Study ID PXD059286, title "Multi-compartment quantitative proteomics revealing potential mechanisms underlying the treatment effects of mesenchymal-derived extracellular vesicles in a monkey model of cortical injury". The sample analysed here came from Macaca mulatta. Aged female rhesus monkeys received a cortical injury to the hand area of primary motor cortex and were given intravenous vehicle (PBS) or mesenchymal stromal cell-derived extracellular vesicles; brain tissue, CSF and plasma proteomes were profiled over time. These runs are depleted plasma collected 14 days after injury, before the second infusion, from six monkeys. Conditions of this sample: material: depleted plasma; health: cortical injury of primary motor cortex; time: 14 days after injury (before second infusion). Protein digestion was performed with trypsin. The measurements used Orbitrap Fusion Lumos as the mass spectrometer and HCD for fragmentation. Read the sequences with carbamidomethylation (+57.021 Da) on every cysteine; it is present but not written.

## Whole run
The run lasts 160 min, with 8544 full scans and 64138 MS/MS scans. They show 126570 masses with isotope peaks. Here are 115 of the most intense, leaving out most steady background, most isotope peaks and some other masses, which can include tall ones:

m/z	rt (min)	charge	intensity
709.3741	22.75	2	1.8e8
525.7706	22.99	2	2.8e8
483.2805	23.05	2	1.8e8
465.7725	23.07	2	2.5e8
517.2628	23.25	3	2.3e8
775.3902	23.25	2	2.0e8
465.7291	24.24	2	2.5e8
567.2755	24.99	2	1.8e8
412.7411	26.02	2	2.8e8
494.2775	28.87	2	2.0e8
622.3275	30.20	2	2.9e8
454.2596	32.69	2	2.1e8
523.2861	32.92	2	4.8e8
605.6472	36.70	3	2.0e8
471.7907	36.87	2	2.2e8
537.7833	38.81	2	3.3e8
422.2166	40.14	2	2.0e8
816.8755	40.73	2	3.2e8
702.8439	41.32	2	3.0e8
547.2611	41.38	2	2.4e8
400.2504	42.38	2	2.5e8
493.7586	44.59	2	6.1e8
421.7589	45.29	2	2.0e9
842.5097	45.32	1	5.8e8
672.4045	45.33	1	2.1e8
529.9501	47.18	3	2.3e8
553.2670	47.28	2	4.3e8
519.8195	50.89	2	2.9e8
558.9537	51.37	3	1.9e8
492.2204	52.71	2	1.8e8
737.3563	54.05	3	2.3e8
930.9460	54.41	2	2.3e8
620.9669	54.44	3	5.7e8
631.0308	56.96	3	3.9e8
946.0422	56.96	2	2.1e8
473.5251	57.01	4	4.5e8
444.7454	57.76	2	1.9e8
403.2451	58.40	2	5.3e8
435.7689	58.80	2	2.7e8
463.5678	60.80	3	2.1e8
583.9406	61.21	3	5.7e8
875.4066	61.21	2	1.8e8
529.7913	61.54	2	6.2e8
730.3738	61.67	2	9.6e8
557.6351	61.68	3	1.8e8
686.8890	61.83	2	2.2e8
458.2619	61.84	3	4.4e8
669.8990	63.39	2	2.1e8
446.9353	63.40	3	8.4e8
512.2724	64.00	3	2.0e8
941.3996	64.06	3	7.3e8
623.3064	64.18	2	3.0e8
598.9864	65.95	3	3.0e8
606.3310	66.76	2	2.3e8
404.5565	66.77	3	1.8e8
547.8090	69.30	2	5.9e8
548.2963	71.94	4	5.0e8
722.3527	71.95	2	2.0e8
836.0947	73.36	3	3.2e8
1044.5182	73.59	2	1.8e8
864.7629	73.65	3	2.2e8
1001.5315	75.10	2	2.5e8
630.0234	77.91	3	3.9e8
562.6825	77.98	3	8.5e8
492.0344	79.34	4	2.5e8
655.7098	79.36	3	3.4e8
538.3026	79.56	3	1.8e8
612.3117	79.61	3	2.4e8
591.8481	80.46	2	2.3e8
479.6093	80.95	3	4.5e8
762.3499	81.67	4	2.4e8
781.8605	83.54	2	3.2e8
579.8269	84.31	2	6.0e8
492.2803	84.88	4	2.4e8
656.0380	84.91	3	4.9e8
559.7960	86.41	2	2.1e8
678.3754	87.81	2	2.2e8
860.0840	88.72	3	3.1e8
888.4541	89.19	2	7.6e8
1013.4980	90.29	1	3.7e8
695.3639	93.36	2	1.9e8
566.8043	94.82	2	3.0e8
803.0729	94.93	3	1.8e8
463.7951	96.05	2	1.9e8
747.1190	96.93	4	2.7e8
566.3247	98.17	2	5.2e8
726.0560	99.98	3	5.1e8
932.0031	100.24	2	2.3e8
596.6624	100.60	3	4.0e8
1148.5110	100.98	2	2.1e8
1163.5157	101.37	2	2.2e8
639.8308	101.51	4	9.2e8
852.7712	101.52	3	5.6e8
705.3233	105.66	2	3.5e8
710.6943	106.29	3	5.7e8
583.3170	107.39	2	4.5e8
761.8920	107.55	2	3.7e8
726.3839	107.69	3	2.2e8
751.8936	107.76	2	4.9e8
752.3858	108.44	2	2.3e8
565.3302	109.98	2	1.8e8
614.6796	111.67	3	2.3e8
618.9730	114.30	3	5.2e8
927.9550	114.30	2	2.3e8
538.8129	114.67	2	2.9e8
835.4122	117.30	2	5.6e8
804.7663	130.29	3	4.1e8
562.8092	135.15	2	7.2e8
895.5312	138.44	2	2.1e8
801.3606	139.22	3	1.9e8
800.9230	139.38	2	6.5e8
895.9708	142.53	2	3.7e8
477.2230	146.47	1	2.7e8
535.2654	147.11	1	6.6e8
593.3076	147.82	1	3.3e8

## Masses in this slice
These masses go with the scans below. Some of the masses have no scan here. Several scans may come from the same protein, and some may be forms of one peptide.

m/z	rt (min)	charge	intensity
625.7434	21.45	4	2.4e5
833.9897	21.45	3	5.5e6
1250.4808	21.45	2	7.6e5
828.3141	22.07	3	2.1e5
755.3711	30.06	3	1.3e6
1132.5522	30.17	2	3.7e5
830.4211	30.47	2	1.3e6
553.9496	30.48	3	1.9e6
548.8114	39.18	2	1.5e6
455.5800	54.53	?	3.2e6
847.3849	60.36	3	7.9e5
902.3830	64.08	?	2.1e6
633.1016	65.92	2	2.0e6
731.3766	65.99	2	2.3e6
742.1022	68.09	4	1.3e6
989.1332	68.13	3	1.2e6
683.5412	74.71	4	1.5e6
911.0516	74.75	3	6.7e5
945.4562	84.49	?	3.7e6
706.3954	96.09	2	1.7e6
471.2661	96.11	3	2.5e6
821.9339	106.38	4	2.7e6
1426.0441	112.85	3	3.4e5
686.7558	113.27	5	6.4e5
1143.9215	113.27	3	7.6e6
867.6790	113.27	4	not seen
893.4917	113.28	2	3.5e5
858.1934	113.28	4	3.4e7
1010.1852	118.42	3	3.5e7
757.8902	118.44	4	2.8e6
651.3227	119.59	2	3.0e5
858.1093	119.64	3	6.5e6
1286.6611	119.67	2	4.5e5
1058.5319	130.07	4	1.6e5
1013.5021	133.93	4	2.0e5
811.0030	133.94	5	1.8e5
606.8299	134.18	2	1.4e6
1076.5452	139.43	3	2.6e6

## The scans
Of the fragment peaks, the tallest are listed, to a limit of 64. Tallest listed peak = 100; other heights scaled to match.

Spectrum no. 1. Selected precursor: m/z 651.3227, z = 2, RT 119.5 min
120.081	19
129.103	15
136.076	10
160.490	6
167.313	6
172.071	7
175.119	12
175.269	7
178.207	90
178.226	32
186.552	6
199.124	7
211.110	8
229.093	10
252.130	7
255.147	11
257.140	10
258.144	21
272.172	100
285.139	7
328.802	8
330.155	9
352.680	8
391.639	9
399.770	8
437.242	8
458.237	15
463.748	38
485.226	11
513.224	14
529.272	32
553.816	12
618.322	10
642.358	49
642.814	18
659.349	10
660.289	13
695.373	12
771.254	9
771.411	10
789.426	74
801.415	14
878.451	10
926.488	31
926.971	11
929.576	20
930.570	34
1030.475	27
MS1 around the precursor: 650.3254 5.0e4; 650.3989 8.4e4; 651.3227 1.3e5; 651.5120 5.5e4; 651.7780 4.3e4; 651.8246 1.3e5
Fragment ions: 120.081 immonium F, 172.071 b2, 175.119 y1, 229.093 b3, 255.147 y2-NH3, 272.172 y2, 458.237 y4, 463.748 y8++, 485.226 a5, 513.224 b5, 529.272 y5, 642.358 y6, 642.814 parent-NH3++, 660.289 b6, 771.411 y7-H2O, 789.426 y7, 926.488 y8, 1030.475 b10
Suggested sequence: GNGFHFLAGEPR (99%)
From: Complement component C6 (C6, F7HG52)

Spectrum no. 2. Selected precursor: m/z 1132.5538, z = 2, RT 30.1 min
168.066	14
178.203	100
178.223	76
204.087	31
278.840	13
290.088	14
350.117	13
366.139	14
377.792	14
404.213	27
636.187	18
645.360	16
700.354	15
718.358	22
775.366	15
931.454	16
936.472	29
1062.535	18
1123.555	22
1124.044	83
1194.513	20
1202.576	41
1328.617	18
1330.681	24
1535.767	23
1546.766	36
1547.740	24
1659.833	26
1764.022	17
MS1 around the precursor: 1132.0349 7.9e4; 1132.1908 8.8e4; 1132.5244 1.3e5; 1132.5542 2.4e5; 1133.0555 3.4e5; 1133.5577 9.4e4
Fragment ions: 404.213 y4, 645.360 y6, 700.354 b6-H2O, 718.358 b6, 936.472 y9, 1062.535 b9, 1123.555 parent-H2O++, 1124.044 parent-NH3++, 1202.576 y11, 1328.617 b11, 1330.681 y12, 1546.766 y14, 1659.833 y15
Suggested sequence: CTTNKLSEKHEGSFLQGAEK (90%)
From: Complement component C6 (C6, F7HG52)

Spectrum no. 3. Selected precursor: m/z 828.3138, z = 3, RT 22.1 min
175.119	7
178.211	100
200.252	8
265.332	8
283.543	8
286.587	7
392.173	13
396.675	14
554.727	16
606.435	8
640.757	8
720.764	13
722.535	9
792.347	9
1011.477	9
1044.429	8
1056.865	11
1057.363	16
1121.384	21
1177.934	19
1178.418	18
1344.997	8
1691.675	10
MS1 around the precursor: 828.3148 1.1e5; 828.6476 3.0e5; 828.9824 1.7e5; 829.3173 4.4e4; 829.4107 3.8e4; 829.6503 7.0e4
Fragment ions: 175.119 y1, 392.173 y3, 396.675 y6++, 554.727 y9++, 640.757 y11++, 720.764 y12++, 792.347 y6, 1056.865 y18++, 1057.363 y18++ isotope, 1121.384 y19++, 1177.934 y20++
Suggested sequence: KLECNGEN(-17.03)DCGDNSDERDCGR (20%); alternatively KLECN(-17.03)GENDCGDNSDERDCGR (20%)
Localization is not certain.
From: Complement component C6 (C6, F7HG52), if the peptide is right

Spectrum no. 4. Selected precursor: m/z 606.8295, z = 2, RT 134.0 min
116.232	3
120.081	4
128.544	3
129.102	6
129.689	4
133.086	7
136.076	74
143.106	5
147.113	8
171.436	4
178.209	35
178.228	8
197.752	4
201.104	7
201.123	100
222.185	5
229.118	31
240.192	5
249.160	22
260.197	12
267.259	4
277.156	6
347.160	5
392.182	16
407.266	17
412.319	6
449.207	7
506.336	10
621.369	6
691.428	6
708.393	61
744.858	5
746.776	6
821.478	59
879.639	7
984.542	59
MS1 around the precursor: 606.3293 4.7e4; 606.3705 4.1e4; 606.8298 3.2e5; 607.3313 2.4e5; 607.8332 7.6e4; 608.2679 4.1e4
Fragment ions: 120.081 immonium F, 129.102 y1-H2O, 136.076 immonium Y, 147.113 y1, 201.123 a2, 229.118 b2, 249.160 int(LY-CO), 260.197 y2, 277.156 int(LY), 392.182 b3, 407.266 y3, 449.207 int(SDVF), 506.336 y4, 708.393 y6, 821.478 y7, 984.542 y8
Suggested sequence: DLYLSDVFLK (99%)
From: Complement component C6 (C6, F7HG52)

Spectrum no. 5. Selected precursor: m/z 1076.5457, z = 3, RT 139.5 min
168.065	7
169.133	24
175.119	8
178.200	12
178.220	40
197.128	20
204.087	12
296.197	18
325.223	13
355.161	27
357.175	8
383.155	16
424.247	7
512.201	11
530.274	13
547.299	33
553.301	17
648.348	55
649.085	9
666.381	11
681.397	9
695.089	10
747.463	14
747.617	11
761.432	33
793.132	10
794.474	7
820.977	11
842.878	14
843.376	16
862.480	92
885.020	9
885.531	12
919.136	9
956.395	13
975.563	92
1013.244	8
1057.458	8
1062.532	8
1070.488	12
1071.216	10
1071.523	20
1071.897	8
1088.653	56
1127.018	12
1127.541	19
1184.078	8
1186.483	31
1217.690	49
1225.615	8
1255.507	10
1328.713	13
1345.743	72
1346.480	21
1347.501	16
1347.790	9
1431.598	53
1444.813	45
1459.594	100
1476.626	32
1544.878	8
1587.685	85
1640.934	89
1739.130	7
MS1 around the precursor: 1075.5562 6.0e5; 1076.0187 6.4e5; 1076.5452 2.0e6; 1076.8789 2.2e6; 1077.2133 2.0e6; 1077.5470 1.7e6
Fragment ions: 169.133 int(PV-CO), 175.119 y1, 197.128 int(PV), 296.197 int(PVV), 325.223 int(KPV), 355.161 a4, 357.175 int(VQE), 383.155 b4, 512.201 b5, 530.274 y4-NH3, 547.299 y4, 553.301 int(PVVQE), 648.348 y5, 666.381 int(PVVQEI), 761.432 y6, 820.977 y14++, 842.878 b14++, 843.376 b14++ isotope, 862.480 y7, 885.020 y15++, 956.395 b8, 975.563 y8, 1070.488 b18++, 1088.653 y9, 1127.018 b19++, 1186.483 b10, 1217.690 y10, 1328.713 y11-NH3, 1345.743 y11, 1431.598 a12, 1444.813 y12, 1459.594 b12, 1587.685 b13, 1640.934 y14
Suggested sequence: (-17.03)-QGDVECQRTECIKPVVQEILTITPFQR (99%)
From: Complement component C6 (C6, F7HG52)

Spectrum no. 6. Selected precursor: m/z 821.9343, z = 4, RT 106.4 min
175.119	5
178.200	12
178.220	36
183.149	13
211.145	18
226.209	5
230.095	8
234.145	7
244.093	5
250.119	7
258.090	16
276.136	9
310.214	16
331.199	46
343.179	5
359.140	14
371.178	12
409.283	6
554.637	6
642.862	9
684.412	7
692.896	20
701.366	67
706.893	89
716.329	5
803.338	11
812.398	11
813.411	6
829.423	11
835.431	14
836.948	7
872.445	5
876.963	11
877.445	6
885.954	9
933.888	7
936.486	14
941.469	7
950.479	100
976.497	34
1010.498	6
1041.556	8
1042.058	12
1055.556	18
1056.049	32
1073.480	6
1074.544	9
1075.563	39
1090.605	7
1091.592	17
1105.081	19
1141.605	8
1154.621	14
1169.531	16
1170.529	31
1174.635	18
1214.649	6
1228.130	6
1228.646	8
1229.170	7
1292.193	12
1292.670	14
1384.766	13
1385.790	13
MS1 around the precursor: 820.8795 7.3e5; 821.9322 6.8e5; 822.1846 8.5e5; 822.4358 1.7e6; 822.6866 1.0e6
Fragment ions: 183.149 int(PL-CO), 211.145 int(PL), 230.095 int(PC-CO), 234.145 y2, 258.090 int(PC), 276.136 int(QF), 310.214 int(PLV), 331.199 y3, 359.140 int(PCT), 371.178 int(PCI), 409.283 int(PLVV), 642.862 b12++, 684.412 int(PLVVFQ), 692.896 y12++, 701.366 y6, 706.893 b13++, 812.398 y7-NH3, 829.423 y7, 835.431 b15++, 876.963 b16-H2O++, 877.445 b16-NH3++, 885.954 b16++, 936.486 y16++, 941.469 b17-H2O++, 950.479 b17++, 976.497 y8, 1055.556 b19++, 1056.049 b19++ isotope, 1075.563 y9, 1105.081 b20++, 1154.621 b21++, 1174.635 y10, 1228.130 b22++, 1292.193 b23++, 1384.766 y12
Suggested sequence: VRSVLRPSQFGGQPCTEPLVVFQPCIPSK with an M+1 precursor (90%)
From: Complement component C6 (C6, F7HG52)

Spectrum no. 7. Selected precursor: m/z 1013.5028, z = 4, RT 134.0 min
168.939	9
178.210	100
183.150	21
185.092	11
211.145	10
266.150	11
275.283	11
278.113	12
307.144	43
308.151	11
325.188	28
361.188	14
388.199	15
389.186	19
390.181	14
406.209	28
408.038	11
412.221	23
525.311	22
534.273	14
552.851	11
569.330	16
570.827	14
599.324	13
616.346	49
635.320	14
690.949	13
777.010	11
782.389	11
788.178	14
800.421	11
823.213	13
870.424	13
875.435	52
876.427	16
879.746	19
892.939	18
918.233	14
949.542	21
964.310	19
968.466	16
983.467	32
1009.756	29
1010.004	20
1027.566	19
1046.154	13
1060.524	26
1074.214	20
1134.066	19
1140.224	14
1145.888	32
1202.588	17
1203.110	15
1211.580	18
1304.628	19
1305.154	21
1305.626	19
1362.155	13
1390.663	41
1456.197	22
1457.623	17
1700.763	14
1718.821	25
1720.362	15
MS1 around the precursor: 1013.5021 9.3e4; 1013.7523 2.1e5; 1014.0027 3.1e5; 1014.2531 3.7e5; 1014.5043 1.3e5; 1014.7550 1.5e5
Fragment ions: 183.150 int(PI-CO), 185.092 int(PS), 211.145 int(PI), 278.113 int(YN), 307.144 y2, 325.188 int(NPI), 388.199 b3-H2O, 389.186 b3-NH3, 406.209 b3, 412.221 int(PSVQ), 534.273 y5, 570.827 b10++, 599.324 b5-NH3, 616.346 b5, 635.320 y6, 782.389 y7, 800.421 b7, 875.435 y16++, 892.939 b16++, 968.466 y18++, 983.467 y9, 1027.566 b9, 1060.524 y20++, 1134.066 y21++, 1145.888 y32+++, 1202.588 y22++, 1211.580 y11, 1304.628 y24++, 1362.155 y25++, 1390.663 y26++, 1456.197 y27++
Suggested sequence: KYNPIPSVQLMGN(+0.98)GFHFLAGEPRGEVLDNSFTGGICK (95%)
From: Complement component C6 (C6, F7HG52)

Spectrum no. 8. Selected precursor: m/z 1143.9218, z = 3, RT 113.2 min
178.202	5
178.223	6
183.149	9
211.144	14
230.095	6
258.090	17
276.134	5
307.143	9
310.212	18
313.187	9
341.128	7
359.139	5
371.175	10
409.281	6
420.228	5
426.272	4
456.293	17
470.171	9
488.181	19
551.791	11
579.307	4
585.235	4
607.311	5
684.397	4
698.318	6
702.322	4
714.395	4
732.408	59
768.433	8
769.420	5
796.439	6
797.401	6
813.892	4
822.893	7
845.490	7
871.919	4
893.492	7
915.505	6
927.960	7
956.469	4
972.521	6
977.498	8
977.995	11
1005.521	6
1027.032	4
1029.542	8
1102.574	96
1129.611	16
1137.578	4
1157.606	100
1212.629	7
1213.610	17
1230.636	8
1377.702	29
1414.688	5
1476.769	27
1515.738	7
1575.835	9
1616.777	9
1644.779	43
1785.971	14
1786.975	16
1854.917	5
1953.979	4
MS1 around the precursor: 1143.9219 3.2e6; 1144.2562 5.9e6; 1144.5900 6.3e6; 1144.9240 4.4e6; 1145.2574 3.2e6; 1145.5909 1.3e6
Fragment ions: 183.149 int(PL-CO), 211.144 int(PL), 230.095 int(PC-CO), 258.090 int(PC), 276.134 int(QF), 307.143 y2, 310.212 int(PLV), 313.187 int(PSK), 341.128 int(PCT-H2O), 359.139 int(PCT), 371.175 int(PCI), 409.281 int(PLVV), 420.228 y3, 426.272 int(IPSK), 456.293 b4, 488.181 int(PCTE), 551.791 y9++, 579.307 b11++, 585.235 int(PCTEP), 607.311 y10-NH3++, 698.318 int(PCTEPL), 714.395 y6-H2O, 732.408 y6, 768.433 b7, 813.892 b15-H2O++, 822.893 b15++, 845.490 y7, 893.492 y15++, 915.505 b8, 927.960 b17++, 972.521 b9, 977.498 b18++, 977.995 b18++ isotope, 1005.521 y8, 1027.032 b19++, 1029.542 b10, 1102.574 y9, 1129.611 a11, 1157.606 b11, 1212.629 y10-H2O, 1213.610 y10-NH3, 1230.636 y10, 1377.702 y11, 1414.688 b13, 1476.769 y12, 1515.738 b14, 1575.835 y13, 1616.777 a15, 1644.779 b15, 1785.971 y15, 1786.975 y15 isotope, 1854.917 b17, 1953.979 b18
Suggested sequence: SVLRPSQFGGQPCTEPLVVFQPCIPSKLCK (99%)
From: Complement component C6 (C6, F7HG52)

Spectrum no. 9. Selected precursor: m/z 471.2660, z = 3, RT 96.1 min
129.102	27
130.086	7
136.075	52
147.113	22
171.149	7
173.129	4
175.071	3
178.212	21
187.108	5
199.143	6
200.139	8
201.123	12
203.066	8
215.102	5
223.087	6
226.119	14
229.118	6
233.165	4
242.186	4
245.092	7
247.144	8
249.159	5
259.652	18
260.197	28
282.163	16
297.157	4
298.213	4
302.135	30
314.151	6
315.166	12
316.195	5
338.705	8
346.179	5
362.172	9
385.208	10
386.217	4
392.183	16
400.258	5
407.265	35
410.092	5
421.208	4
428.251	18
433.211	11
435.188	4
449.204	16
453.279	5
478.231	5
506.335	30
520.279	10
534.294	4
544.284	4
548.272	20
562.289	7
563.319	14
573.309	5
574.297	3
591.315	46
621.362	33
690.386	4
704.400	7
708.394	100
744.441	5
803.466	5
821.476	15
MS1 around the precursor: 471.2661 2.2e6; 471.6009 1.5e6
Compared with scan 4, the neutral mass is about 199.13 Da heavier. Shared peaks include that scan's y1, y2, y3, y4, y6 and y7. Moved by the same mass: that scan's b2 to 428.251 (b4 here), b3 to 591.315 (b5 here).
Fragment ions: 129.102 y1-H2O, 130.086 y1-NH3, 136.075 immonium Y, 147.113 y1, 173.129 int(LS-CO), 175.071 int(SD-CO), 187.108 int(DV-CO), 200.139 b2, 201.123 int(LS), 203.066 int(SD), 215.102 int(DV), 229.118 int(DL), 242.186 y2-H2O, 247.144 int(VF), 260.197 y2, 297.157 b3-H2O, 302.135 int(SDV), 315.166 b3, 362.172 int(DVF), 392.183 int(DLY), 400.258 a4, 407.265 y3, 428.251 b4, 449.204 int(SDVF), 506.335 y4, 520.279 int(KDLY), 563.319 a5, 573.309 b5-H2O, 591.315 b5, 621.362 y5, 690.386 y6-H2O, 704.400 b6, 708.394 y6, 803.466 y7-H2O, 821.476 y7
Suggested sequence: AKDLYLSDVFLK (99%)
From: Complement component C6 (C6, F7HG52)

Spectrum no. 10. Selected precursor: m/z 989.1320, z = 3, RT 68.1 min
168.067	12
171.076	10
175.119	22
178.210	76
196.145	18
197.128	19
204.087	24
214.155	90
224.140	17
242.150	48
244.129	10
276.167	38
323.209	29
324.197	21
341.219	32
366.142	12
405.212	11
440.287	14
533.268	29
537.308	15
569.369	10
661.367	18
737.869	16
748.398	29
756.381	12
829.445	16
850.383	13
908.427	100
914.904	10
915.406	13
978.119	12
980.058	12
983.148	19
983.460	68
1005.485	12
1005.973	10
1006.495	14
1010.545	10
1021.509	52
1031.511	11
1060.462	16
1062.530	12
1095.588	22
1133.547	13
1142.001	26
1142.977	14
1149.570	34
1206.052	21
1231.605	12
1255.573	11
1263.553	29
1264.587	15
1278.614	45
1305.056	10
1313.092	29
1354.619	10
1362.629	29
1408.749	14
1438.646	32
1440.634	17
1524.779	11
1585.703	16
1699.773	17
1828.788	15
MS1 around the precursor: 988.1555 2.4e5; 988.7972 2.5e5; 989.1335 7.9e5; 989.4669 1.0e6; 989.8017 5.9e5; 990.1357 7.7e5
Fragment ions: 175.119 y1, 214.155 a2, 224.140 b2-H2O, 242.150 b2, 244.129 int(DK), 276.167 y2, 323.209 b3-H2O, 324.197 b3-NH3, 341.219 b3, 405.212 y3, 440.287 b4, 533.268 y4, 537.308 b5-H2O, 661.367 y5, 748.398 y6, 829.445 b7-NH3, 850.383 y13++, 908.427 y7, 914.904 y14++, 915.406 y14++ isotope, 983.460 parent-NH3+++, 1021.509 y8, 1060.462 y16++, 1142.001 y17++, 1149.570 y9, 1206.052 y18++, 1263.553 y19++, 1278.614 y10, 1313.092 y20++, 1362.629 y21++, 1438.646 y11, 1585.703 y12, 1699.773 y13, 1828.788 y14
Suggested sequence: QIVVDKYYQENFCEQICSKQETR (99%)
From: Complement component C6 (C6, F7HG52)

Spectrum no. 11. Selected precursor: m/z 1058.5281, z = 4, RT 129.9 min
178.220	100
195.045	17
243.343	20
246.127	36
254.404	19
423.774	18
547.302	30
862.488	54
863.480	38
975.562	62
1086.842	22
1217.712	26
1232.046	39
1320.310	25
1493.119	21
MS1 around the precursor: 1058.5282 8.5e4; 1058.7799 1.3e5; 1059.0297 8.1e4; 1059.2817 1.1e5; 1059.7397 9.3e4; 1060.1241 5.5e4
Fragment ions: 246.127 a2, 547.302 y4, 862.488 y7, 975.562 y8, 1217.712 y10
Suggested sequence: CLPDGTWRQGDVECQRTECIKPVVQEILTITPFQR with an M+1 precursor (55%)
From: Complement component C6 (C6, F7HG52), if the peptide is right

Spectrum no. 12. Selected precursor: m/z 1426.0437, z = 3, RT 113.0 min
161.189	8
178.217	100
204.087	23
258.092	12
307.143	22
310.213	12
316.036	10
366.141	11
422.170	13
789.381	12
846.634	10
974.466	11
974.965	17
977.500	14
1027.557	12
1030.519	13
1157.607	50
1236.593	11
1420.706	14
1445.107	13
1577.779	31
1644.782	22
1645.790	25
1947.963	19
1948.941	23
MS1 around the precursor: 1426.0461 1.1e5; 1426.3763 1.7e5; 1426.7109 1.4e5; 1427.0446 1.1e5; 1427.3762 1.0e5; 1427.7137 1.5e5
Fragment ions: 307.143 y2, 310.213 int(PLV), 422.170 y3, 789.381 y13++, 974.466 y16++, 974.965 y16++ isotope, 977.500 b18++, 1157.607 b11, 1577.779 y13, 1644.782 b15, 1645.790 b15 isotope, 1947.963 y16
Suggested sequence: SVLRPSQFGGQPCTEPLVVFQPCIPSKLCKIEEADCK with an M+1 precursor (60%)
From: Complement component C6 (C6, F7HG52), if the peptide is right

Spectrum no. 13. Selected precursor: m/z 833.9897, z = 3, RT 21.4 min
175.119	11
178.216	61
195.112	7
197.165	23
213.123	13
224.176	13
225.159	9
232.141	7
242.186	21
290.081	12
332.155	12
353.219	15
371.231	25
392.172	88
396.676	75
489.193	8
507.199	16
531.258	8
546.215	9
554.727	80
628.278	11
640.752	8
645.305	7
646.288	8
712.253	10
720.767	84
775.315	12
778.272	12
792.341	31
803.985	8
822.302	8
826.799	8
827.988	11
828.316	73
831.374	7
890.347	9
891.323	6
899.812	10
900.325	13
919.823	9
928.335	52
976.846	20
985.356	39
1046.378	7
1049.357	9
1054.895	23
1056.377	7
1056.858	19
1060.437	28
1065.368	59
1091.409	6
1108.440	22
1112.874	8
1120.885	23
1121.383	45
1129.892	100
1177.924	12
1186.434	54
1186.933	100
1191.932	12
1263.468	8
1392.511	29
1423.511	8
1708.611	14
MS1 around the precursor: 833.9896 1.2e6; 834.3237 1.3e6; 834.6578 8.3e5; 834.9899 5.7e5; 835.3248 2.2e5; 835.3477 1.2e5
Fragment ions: 175.119 y1, 224.176 b2-H2O, 225.159 b2-NH3, 232.141 y2, 242.186 b2, 290.081 int(EC), 332.155 y5++, 353.219 b3-H2O, 371.231 b3, 392.172 y3, 396.676 y6++, 489.193 y4-H2O, 507.199 y4, 531.258 b4, 546.215 y9-NH3++, 554.727 y9++, 628.278 b5-NH3, 640.752 y11++, 645.305 b5, 712.253 y12-NH3++, 720.767 y12++, 775.315 y6-NH3, 778.272 y13++, 792.341 y6, 826.799 y14-NH3++, 827.988 parent-H2O+++, 828.316 parent-NH3+++, 831.374 b7, 890.347 y7-NH3, 899.812 y15++, 919.823 y16-NH3++, 928.335 y16++, 976.846 y17-NH3++, 985.356 y17++, 1046.378 b18-NH3++, 1054.895 b18++, 1056.377 y18-H2O++, 1056.858 y18-NH3++, 1060.437 b9, 1065.368 y18++, 1091.409 y9-NH3, 1108.440 y9, 1120.885 y19-H2O++, 1121.383 y19-NH3++, 1129.892 y19++, 1177.924 y20-NH3++, 1186.434 y20++, 1186.933 y20++ isotope, 1263.468 y11-NH3, 1392.511 b12, 1423.511 y12-NH3, 1708.611 b15
Suggested sequence: KLECNGENDCGDNSDERDCGR (99%)
From: Complement component C6 (C6, F7HG52)

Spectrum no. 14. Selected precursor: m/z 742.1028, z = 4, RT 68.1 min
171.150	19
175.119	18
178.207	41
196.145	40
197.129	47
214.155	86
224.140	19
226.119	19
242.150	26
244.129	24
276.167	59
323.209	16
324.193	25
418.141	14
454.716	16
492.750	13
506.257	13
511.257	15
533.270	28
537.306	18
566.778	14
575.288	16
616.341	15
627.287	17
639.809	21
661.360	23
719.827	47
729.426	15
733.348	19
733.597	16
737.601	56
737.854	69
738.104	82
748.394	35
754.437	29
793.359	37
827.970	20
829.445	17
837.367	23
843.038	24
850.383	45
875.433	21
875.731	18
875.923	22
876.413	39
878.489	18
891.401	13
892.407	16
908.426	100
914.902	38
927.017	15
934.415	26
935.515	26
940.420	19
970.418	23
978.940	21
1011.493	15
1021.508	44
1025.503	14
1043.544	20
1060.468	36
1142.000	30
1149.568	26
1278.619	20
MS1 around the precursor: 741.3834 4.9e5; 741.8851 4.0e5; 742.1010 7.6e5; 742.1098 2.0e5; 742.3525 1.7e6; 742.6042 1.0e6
Same neutral mass as scan 10, at another charge and at about the same time. Recurring here: that scan's y7, y8, y9, y10, y13++, y14++, y16++ and y17++.
Fragment ions: 175.119 y1, 214.155 a2, 224.140 b2-H2O, 242.150 b2, 244.129 int(DK), 276.167 y2, 323.209 b3-H2O, 324.193 b3-NH3, 418.141 int(CEQ), 454.716 y7++, 511.257 y8++, 533.270 y4, 537.306 b5-H2O, 566.778 y9-NH3++, 575.288 y9++, 639.809 y10++, 661.360 y5, 719.827 y11++, 737.601 parent-H2O++++, 737.854 parent-NH3++++, 738.104 parent-NH3++++ isotope, 748.394 y6, 793.359 y12++, 829.445 b7-NH3, 850.383 y13++, 875.731 y20+++, 891.401 y7-NH3, 908.426 y7, 914.902 y14++, 970.418 y15-NH3++, 978.940 y15++, 1021.508 y8, 1060.468 y16++, 1142.000 y17++, 1149.568 y9, 1278.619 y10
Suggested sequence: QIVVDKYYQENFCEQICSKQETR (99%)
From: Complement component C6 (C6, F7HG52)

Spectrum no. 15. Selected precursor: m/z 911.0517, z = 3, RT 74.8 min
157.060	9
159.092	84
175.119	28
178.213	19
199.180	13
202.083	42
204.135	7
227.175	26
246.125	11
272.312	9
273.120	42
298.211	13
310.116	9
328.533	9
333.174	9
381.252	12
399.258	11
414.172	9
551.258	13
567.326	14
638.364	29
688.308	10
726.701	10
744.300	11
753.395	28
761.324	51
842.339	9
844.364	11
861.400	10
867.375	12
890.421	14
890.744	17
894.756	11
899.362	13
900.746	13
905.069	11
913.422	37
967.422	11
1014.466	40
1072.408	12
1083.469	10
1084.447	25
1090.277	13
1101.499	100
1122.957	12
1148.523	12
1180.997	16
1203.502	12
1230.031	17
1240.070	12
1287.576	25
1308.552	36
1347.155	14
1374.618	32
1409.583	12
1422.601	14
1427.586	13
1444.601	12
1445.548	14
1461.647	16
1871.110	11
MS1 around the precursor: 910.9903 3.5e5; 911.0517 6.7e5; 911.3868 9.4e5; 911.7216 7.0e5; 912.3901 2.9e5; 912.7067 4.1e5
Fragment ions: 159.092 immonium W, 175.119 y1, 202.083 b2, 273.120 b3, 310.116 int(DGH), 551.258 y9++, 567.326 y4, 638.364 y5, 753.395 y6, 867.375 b8, 913.422 y7, 1014.466 y8, 1084.447 b10, 1101.499 y9, 1122.957 y18++, 1230.031 y20++, 1287.576 y10, 1374.618 y11, 1444.601 y12-NH3, 1461.647 y12
Suggested sequence: SNAVDGHWGCWSSWSTCDATYKR (99%)
From: Complement component C6 (C6, F7HG52)

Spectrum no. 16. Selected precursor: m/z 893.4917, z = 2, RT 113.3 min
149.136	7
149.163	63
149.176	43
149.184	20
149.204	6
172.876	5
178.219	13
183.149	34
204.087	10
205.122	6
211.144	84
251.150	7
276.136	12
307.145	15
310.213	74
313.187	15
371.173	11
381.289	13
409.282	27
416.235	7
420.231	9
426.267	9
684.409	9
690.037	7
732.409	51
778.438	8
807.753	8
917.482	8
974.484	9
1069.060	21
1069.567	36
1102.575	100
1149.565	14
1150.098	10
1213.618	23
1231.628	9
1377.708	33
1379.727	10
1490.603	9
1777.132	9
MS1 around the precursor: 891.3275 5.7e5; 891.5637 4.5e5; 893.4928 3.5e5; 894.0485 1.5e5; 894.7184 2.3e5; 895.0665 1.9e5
Compared with scan 8, this peptide measures about 1643.77 Da lighter. Shared peaks include scan 8's y2, y3, y6, y9 and y11. Moved by the same mass: scan 8's b17 to 211.144 (b2 here), b18 to 310.213 (b3 here).
Fragment ions: 183.149 a2, 211.144 b2, 276.136 int(FQ), 307.145 y2, 310.213 b3, 313.187 int(PSK), 371.173 int(PCI), 381.289 a4, 409.282 b4, 420.231 y3, 684.409 b6, 732.409 y6, 1102.575 y9, 1213.618 y10-NH3, 1377.708 y11
Suggested sequence: PLVVFQPCIPSKLCK (99%)
From: Complement component C6 (C6, F7HG52)

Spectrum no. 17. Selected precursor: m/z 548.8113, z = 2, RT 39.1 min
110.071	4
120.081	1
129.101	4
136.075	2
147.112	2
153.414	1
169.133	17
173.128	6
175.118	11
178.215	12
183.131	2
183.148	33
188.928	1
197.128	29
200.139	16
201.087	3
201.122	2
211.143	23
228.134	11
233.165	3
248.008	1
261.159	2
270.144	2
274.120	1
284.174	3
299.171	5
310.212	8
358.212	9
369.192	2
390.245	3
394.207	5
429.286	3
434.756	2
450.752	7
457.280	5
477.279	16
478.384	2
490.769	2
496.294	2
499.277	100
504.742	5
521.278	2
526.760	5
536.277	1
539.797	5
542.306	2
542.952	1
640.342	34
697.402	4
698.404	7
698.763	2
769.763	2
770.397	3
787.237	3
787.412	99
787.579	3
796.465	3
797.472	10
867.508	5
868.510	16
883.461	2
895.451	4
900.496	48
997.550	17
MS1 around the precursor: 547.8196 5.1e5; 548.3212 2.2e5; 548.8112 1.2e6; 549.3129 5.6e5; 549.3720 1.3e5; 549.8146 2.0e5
Fragment ions: 120.081 immonium F, 136.075 immonium Y, 169.133 a2, 175.118 y1, 183.148 int(PI-CO), 197.128 b2, 211.143 int(PI), 233.165 int(IF-CO), 261.159 int(IF), 310.212 b3, 358.212 int(PIF), 390.245 y3, 394.207 y6++, 429.286 a4, 450.752 y7++, 457.280 b4, 477.279 y4, 490.769 y8-NH3++, 499.277 y8++, 521.278 int(PIFY), 640.342 y5, 787.412 y6, 883.461 y7-NH3, 900.496 y7, 997.550 y8
Suggested sequence: VPIFYSSKR (99%)
From: Complement component C6 (C6, F7HG52)
Probable second peptide in the scan: NLAVSQVVHK/2 at m/z 547.82, with 147.112 y1, 228.134 b2, 284.174 y2, 299.171 b3, 697.402 y6, 796.465 y7, 867.508 y8

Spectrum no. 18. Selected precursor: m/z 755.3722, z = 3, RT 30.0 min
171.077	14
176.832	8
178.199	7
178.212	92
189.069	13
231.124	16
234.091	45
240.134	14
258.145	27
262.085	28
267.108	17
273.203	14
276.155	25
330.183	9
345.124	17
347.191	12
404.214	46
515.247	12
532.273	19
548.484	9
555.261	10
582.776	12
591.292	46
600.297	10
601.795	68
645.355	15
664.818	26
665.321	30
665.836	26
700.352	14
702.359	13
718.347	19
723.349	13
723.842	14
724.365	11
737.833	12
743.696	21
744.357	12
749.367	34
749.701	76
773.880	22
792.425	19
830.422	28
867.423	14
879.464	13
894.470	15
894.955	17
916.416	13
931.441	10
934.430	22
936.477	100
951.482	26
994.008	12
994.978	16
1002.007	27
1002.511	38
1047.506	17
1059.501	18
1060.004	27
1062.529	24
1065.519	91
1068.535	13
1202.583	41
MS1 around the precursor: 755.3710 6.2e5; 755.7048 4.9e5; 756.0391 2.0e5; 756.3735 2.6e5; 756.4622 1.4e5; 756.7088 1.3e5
The same neutral mass as scan 2, at another charge and at about the same time. The peaks in common include scan 2's b6, b9, y4, y6, y9 and y11.
Fragment ions: 234.091 a2, 258.145 y2-H2O, 262.085 b2, 267.108 int(HE), 276.155 y2, 345.124 b3-H2O, 347.191 y3, 404.214 y4, 515.247 y5-NH3, 532.273 y5, 591.292 b10-H2O++, 600.297 b10++, 601.795 y11++, 645.355 y6, 664.818 b11++, 665.321 b11++ isotope, 665.836 y12++, 700.352 b6-H2O, 718.347 b6, 749.367 parent-H2O+++, 749.701 parent-NH3+++, 773.880 y14++, 792.425 y7, 830.422 y15++, 879.464 y8, 894.470 y16++, 916.416 b8-H2O, 934.430 b8, 936.477 y9, 951.482 y17++, 994.978 b18++, 1002.007 y18++, 1002.511 y18++ isotope, 1047.506 y10-H2O, 1059.501 b19++, 1060.004 b19++ isotope, 1062.529 b9, 1065.519 y10, 1202.583 y11
Suggested sequence: CTTNKLSEKHEGSFLQGAEK (99%)
From: Complement component C6 (C6, F7HG52)

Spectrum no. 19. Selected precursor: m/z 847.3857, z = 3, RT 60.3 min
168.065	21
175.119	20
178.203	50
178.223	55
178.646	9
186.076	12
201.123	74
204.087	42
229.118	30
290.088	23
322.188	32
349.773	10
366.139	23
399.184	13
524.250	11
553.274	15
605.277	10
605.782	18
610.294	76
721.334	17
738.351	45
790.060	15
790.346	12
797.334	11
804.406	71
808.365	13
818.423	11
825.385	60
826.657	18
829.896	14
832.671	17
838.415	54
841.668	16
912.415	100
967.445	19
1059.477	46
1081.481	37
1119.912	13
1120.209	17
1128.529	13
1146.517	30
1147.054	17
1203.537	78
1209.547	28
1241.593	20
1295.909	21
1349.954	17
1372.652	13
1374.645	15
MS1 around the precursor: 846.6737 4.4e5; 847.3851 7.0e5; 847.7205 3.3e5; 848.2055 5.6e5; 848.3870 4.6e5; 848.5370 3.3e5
Fragment ions: 175.119 y1, 201.123 a2, 229.118 b2, 322.188 y2, 399.184 b4-H2O, 553.274 y5, 605.277 b11++, 610.294 y6, 738.351 y7, 808.365 y8-NH3, 825.385 y8, 912.415 y9, 967.445 b9, 1059.477 y10, 1081.481 b10, 1146.517 y11, 1203.537 y12, 1209.547 b11
Suggested sequence: DLTSLGHNENQQGSFSSQGGSSFR (99%)
From: Complement component C6 (C6, F7HG52)

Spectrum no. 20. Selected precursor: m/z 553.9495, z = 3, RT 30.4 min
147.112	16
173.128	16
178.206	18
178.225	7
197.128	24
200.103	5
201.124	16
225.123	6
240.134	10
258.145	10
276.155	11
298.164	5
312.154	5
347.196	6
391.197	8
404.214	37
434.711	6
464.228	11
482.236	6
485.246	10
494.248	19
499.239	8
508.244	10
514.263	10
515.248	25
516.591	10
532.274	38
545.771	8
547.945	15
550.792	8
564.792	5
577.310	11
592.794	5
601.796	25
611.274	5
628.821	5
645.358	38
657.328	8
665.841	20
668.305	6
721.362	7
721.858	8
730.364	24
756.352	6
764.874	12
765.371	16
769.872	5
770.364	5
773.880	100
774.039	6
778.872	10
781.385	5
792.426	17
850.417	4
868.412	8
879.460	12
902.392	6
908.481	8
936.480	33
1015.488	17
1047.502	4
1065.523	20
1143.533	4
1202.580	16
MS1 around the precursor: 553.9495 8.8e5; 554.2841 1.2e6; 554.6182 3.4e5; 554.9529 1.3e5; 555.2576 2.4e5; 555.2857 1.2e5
Against scan 2, this peptide measures about 604.27 Da lighter. The peaks in common include scan 2's y4, y6, y9 and y11.
Fragment ions: 147.112 y1, 173.128 a2, 201.124 b2, 258.145 y2-H2O, 276.155 y2, 298.164 b5++, 312.154 b3-H2O, 347.196 y3, 391.197 b7++, 404.214 y4, 434.711 b8++, 482.236 int(SEKH), 499.239 b9-H2O++, 508.244 b9++, 514.263 y5-H2O, 515.248 y5-NH3, 532.274 y5, 547.945 parent-H2O+++, 564.792 b10++, 577.310 b5-H2O, 592.794 y11-H2O++, 601.796 y11++, 628.821 b11++, 645.358 y6, 657.328 b12++, 665.841 y12++, 721.362 y13-H2O++, 721.858 y13-NH3++, 730.364 y13++, 764.874 y14-H2O++, 765.371 y14-NH3++, 773.880 y14++, 781.385 b7, 792.426 y7, 850.417 b8-H2O, 868.412 b8, 879.460 y8, 936.480 y9, 1015.488 b9, 1047.502 y10-H2O, 1065.523 y10, 1202.580 y11
Suggested sequence: LSEKHEGSFLQGAEK (99%)
From: Complement component C6 (C6, F7HG52)

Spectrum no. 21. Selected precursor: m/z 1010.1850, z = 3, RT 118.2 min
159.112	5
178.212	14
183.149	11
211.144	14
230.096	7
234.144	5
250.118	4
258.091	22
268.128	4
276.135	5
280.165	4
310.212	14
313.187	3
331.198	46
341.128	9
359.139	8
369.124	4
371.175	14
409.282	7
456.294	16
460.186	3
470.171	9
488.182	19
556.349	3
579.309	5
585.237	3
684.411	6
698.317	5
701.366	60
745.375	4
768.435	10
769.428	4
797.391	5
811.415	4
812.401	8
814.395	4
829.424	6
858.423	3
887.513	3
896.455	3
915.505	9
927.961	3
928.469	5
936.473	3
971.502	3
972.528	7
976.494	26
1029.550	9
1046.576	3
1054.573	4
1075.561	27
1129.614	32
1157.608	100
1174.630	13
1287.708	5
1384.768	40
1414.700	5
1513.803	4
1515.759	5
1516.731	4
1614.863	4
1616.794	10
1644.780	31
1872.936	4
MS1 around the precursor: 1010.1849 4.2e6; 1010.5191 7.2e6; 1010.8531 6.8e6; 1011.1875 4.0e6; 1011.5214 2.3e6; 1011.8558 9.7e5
Relative to scan 8, this peptide measures about 401.21 Da lighter. The peaks in common include scan 8's b8, b9, b10, b11, b11++, b13, b15 and b17++. Moved by the same mass: scan 8's y6 to 331.198 (y3 here), y9 to 701.366 (y6 here), y10 to 829.424 (y7 here), y11 to 976.494 (y8 here), y12 to 1075.561 (y9 here).
Fragment ions: 159.112 a2, 183.149 int(PL-CO), 211.144 int(PL), 230.096 int(PC-CO), 234.144 y2, 258.091 int(PC), 276.135 int(QF), 310.212 int(PLV), 313.187 y3-H2O, 331.198 y3, 341.128 int(PCT-H2O), 359.139 int(PCT), 371.175 int(PCI), 409.282 int(PLVV), 456.294 b4, 488.182 int(PCTE), 556.349 int(PLVVF), 579.309 b11++, 585.237 int(PCTEP), 684.411 int(PLVVFQ), 698.317 int(PCTEPL), 701.366 y6, 768.435 b7, 811.415 y7-H2O, 812.401 y7-NH3, 829.424 y7, 887.513 a8, 915.505 b8, 927.961 b17++, 928.469 b17++ isotope, 936.473 y16++, 972.528 b9, 976.494 y8, 1029.550 b10, 1075.561 y9, 1129.614 a11, 1157.608 b11, 1174.630 y10, 1287.708 y11, 1384.768 y12, 1414.700 b13, 1513.803 y13, 1614.863 y14, 1616.794 a15, 1644.780 b15
Suggested sequence: SVLRPSQFGGQPCTEPLVVFQPCIPSK (99%)
From: Complement component C6 (C6, F7HG52)

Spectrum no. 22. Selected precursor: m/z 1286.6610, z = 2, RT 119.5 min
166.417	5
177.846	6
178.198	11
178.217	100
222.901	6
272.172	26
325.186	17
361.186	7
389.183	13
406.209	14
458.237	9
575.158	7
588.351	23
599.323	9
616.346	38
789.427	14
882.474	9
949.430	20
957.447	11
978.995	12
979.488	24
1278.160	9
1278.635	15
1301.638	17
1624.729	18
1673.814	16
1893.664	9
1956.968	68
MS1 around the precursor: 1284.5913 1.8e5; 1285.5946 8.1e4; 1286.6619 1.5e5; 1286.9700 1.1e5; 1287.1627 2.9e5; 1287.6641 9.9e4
Relative to scan 1, this peptide measures about 1270.68 Da heavier. The peaks in common include scan 1's y2, y4 and y7.
Fragment ions: 272.172 y2, 325.186 int(NPI), 389.183 b3-NH3, 406.209 b3, 458.237 y4, 588.351 a5, 599.323 b5-NH3, 616.346 b5, 789.427 y7, 882.474 b8-NH3, 978.995 y18++, 1278.160 parent-NH3++, 1301.638 y12, 1673.814 y15, 1956.968 y18
Suggested sequence: KYNPIPSVQLMGNGFHFLAGEPR (90%)
From: Complement component C6 (C6, F7HG52)

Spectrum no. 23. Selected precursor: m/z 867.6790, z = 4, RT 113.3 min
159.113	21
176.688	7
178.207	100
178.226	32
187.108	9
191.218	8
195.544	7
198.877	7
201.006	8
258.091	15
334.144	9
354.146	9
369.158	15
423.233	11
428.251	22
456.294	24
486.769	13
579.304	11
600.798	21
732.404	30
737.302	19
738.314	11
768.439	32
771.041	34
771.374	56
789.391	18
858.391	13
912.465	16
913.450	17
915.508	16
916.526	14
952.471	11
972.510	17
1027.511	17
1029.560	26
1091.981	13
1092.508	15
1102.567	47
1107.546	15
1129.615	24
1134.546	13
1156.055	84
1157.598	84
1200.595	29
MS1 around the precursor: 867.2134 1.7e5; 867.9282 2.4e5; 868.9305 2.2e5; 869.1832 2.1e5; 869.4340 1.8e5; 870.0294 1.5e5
Fragment ions: 159.113 a2, 187.108 b2, 258.091 int(PC), 456.294 b4, 486.769 b9++, 579.304 b11++, 732.404 y6, 768.439 b7, 771.041 y19+++, 771.374 y19+++ isotope, 915.508 b8, 1027.511 y17++, 1029.560 b10, 1102.567 y9, 1107.546 y18++, 1129.615 a11, 1156.055 y19++, 1157.598 b11
Suggested sequence: SVLRPSQFGGQPCTEPLVVFQPCIPSKLCK, carrying a calcium ion in place of two protons (+37.947 Da) at an undetermined site (40%)
From: Complement component C6 (C6, F7HG52), if the peptide is right

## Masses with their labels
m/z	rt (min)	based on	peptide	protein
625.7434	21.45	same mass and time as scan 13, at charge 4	KLECNGENDCGDNSDERDCGR	Complement component C6 (F7HG52)
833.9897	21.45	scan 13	KLECNGENDCGDNSDERDCGR	Complement component C6 (F7HG52)
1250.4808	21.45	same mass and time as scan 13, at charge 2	KLECNGENDCGDNSDERDCGR	Complement component C6 (F7HG52)
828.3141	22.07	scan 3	KLECNGEN(-17.03)DCGDNSDERDCGR (only a guess)	Complement component C6 (F7HG52), if the peptide is right
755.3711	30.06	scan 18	CTTNKLSEKHEGSFLQGAEK	Complement component C6 (F7HG52)
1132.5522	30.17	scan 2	CTTNKLSEKHEGSFLQGAEK	Complement component C6 (F7HG52)
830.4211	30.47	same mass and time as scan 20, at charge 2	LSEKHEGSFLQGAEK	Complement component C6 (F7HG52)
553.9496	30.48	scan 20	LSEKHEGSFLQGAEK	Complement component C6 (F7HG52)
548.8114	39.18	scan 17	VPIFYSSKR	Complement component C6 (F7HG52)
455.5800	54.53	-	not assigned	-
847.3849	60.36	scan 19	DLTSLGHNENQQGSFSSQGGSSFR	Complement component C6 (F7HG52)
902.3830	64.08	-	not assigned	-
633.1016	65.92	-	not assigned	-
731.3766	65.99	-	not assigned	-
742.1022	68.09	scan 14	QIVVDKYYQENFCEQICSKQETR	Complement component C6 (F7HG52)
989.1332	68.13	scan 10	QIVVDKYYQENFCEQICSKQETR	Complement component C6 (F7HG52)
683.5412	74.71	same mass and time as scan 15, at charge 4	SNAVDGHWGCWSSWSTCDATYKR	Complement component C6 (F7HG52)
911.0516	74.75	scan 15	SNAVDGHWGCWSSWSTCDATYKR	Complement component C6 (F7HG52)
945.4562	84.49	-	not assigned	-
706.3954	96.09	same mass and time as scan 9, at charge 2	AKDLYLSDVFLK	Complement component C6 (F7HG52)
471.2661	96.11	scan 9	AKDLYLSDVFLK	Complement component C6 (F7HG52)
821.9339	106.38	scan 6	VRSVLRPSQFGGQPCTEPLVVFQPCIPSK with an M+1 precursor	Complement component C6 (F7HG52)
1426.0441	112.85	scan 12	SVLRPSQFGGQPCTEPLVVFQPCIPSKLCKIEEADCK with an M+1 precursor (uncertain)	Complement component C6 (F7HG52), if the peptide is right
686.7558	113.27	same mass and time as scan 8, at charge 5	SVLRPSQFGGQPCTEPLVVFQPCIPSKLCK	Complement component C6 (F7HG52)
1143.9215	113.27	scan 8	SVLRPSQFGGQPCTEPLVVFQPCIPSKLCK	Complement component C6 (F7HG52)
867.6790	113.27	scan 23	SVLRPSQFGGQPCTEPLVVFQPCIPSKLCK with a calcium ion in place of two protons (+37.947 Da) (unlocalised) (only a guess)	Complement component C6 (F7HG52), if the peptide is right
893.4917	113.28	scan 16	PLVVFQPCIPSKLCK	Complement component C6 (F7HG52)
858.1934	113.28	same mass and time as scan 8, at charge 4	SVLRPSQFGGQPCTEPLVVFQPCIPSKLCK	Complement component C6 (F7HG52)
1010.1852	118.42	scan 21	SVLRPSQFGGQPCTEPLVVFQPCIPSK	Complement component C6 (F7HG52)
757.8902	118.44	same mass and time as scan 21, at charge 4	SVLRPSQFGGQPCTEPLVVFQPCIPSK	Complement component C6 (F7HG52)
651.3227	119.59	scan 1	GNGFHFLAGEPR	Complement component C6 (F7HG52)
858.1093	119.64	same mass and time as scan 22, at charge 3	KYNPIPSVQLMGNGFHFLAGEPR	Complement component C6 (F7HG52)
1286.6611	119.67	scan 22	KYNPIPSVQLMGNGFHFLAGEPR	Complement component C6 (F7HG52)
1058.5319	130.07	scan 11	CLPDGTWRQGDVECQRTECIKPVVQEILTITPFQR with an M+1 precursor (uncertain)	Complement component C6 (F7HG52), if the peptide is right
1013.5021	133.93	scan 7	KYNPIPSVQLMGN(+0.98)GFHFLAGEPRGEVLDNSFTGGICK	Complement component C6 (F7HG52)
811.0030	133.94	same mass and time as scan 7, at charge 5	KYNPIPSVQLMGN(+0.98)GFHFLAGEPRGEVLDNSFTGGICK	Complement component C6 (F7HG52)
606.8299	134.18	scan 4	DLYLSDVFLK	Complement component C6 (F7HG52)
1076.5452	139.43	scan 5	(-17.03)-QGDVECQRTECIKPVVQEILTITPFQR	Complement component C6 (F7HG52)

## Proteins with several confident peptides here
- Scans 1, 2, 4, 5, 6, 7, 8, 9, 10, 13, 14, 15, 16, 17, 18, 19, 20, 21 and 22: 17 peptides of Complement component C6 (C6, F7HG52). These scans cover residues 77-99, 131-162, 183-203, 211-247, 285-317, 357-368, 448-467, 589-611 and 722-748 of its 962 residues. Scans 3, 11, 12 and 23 may belong here too.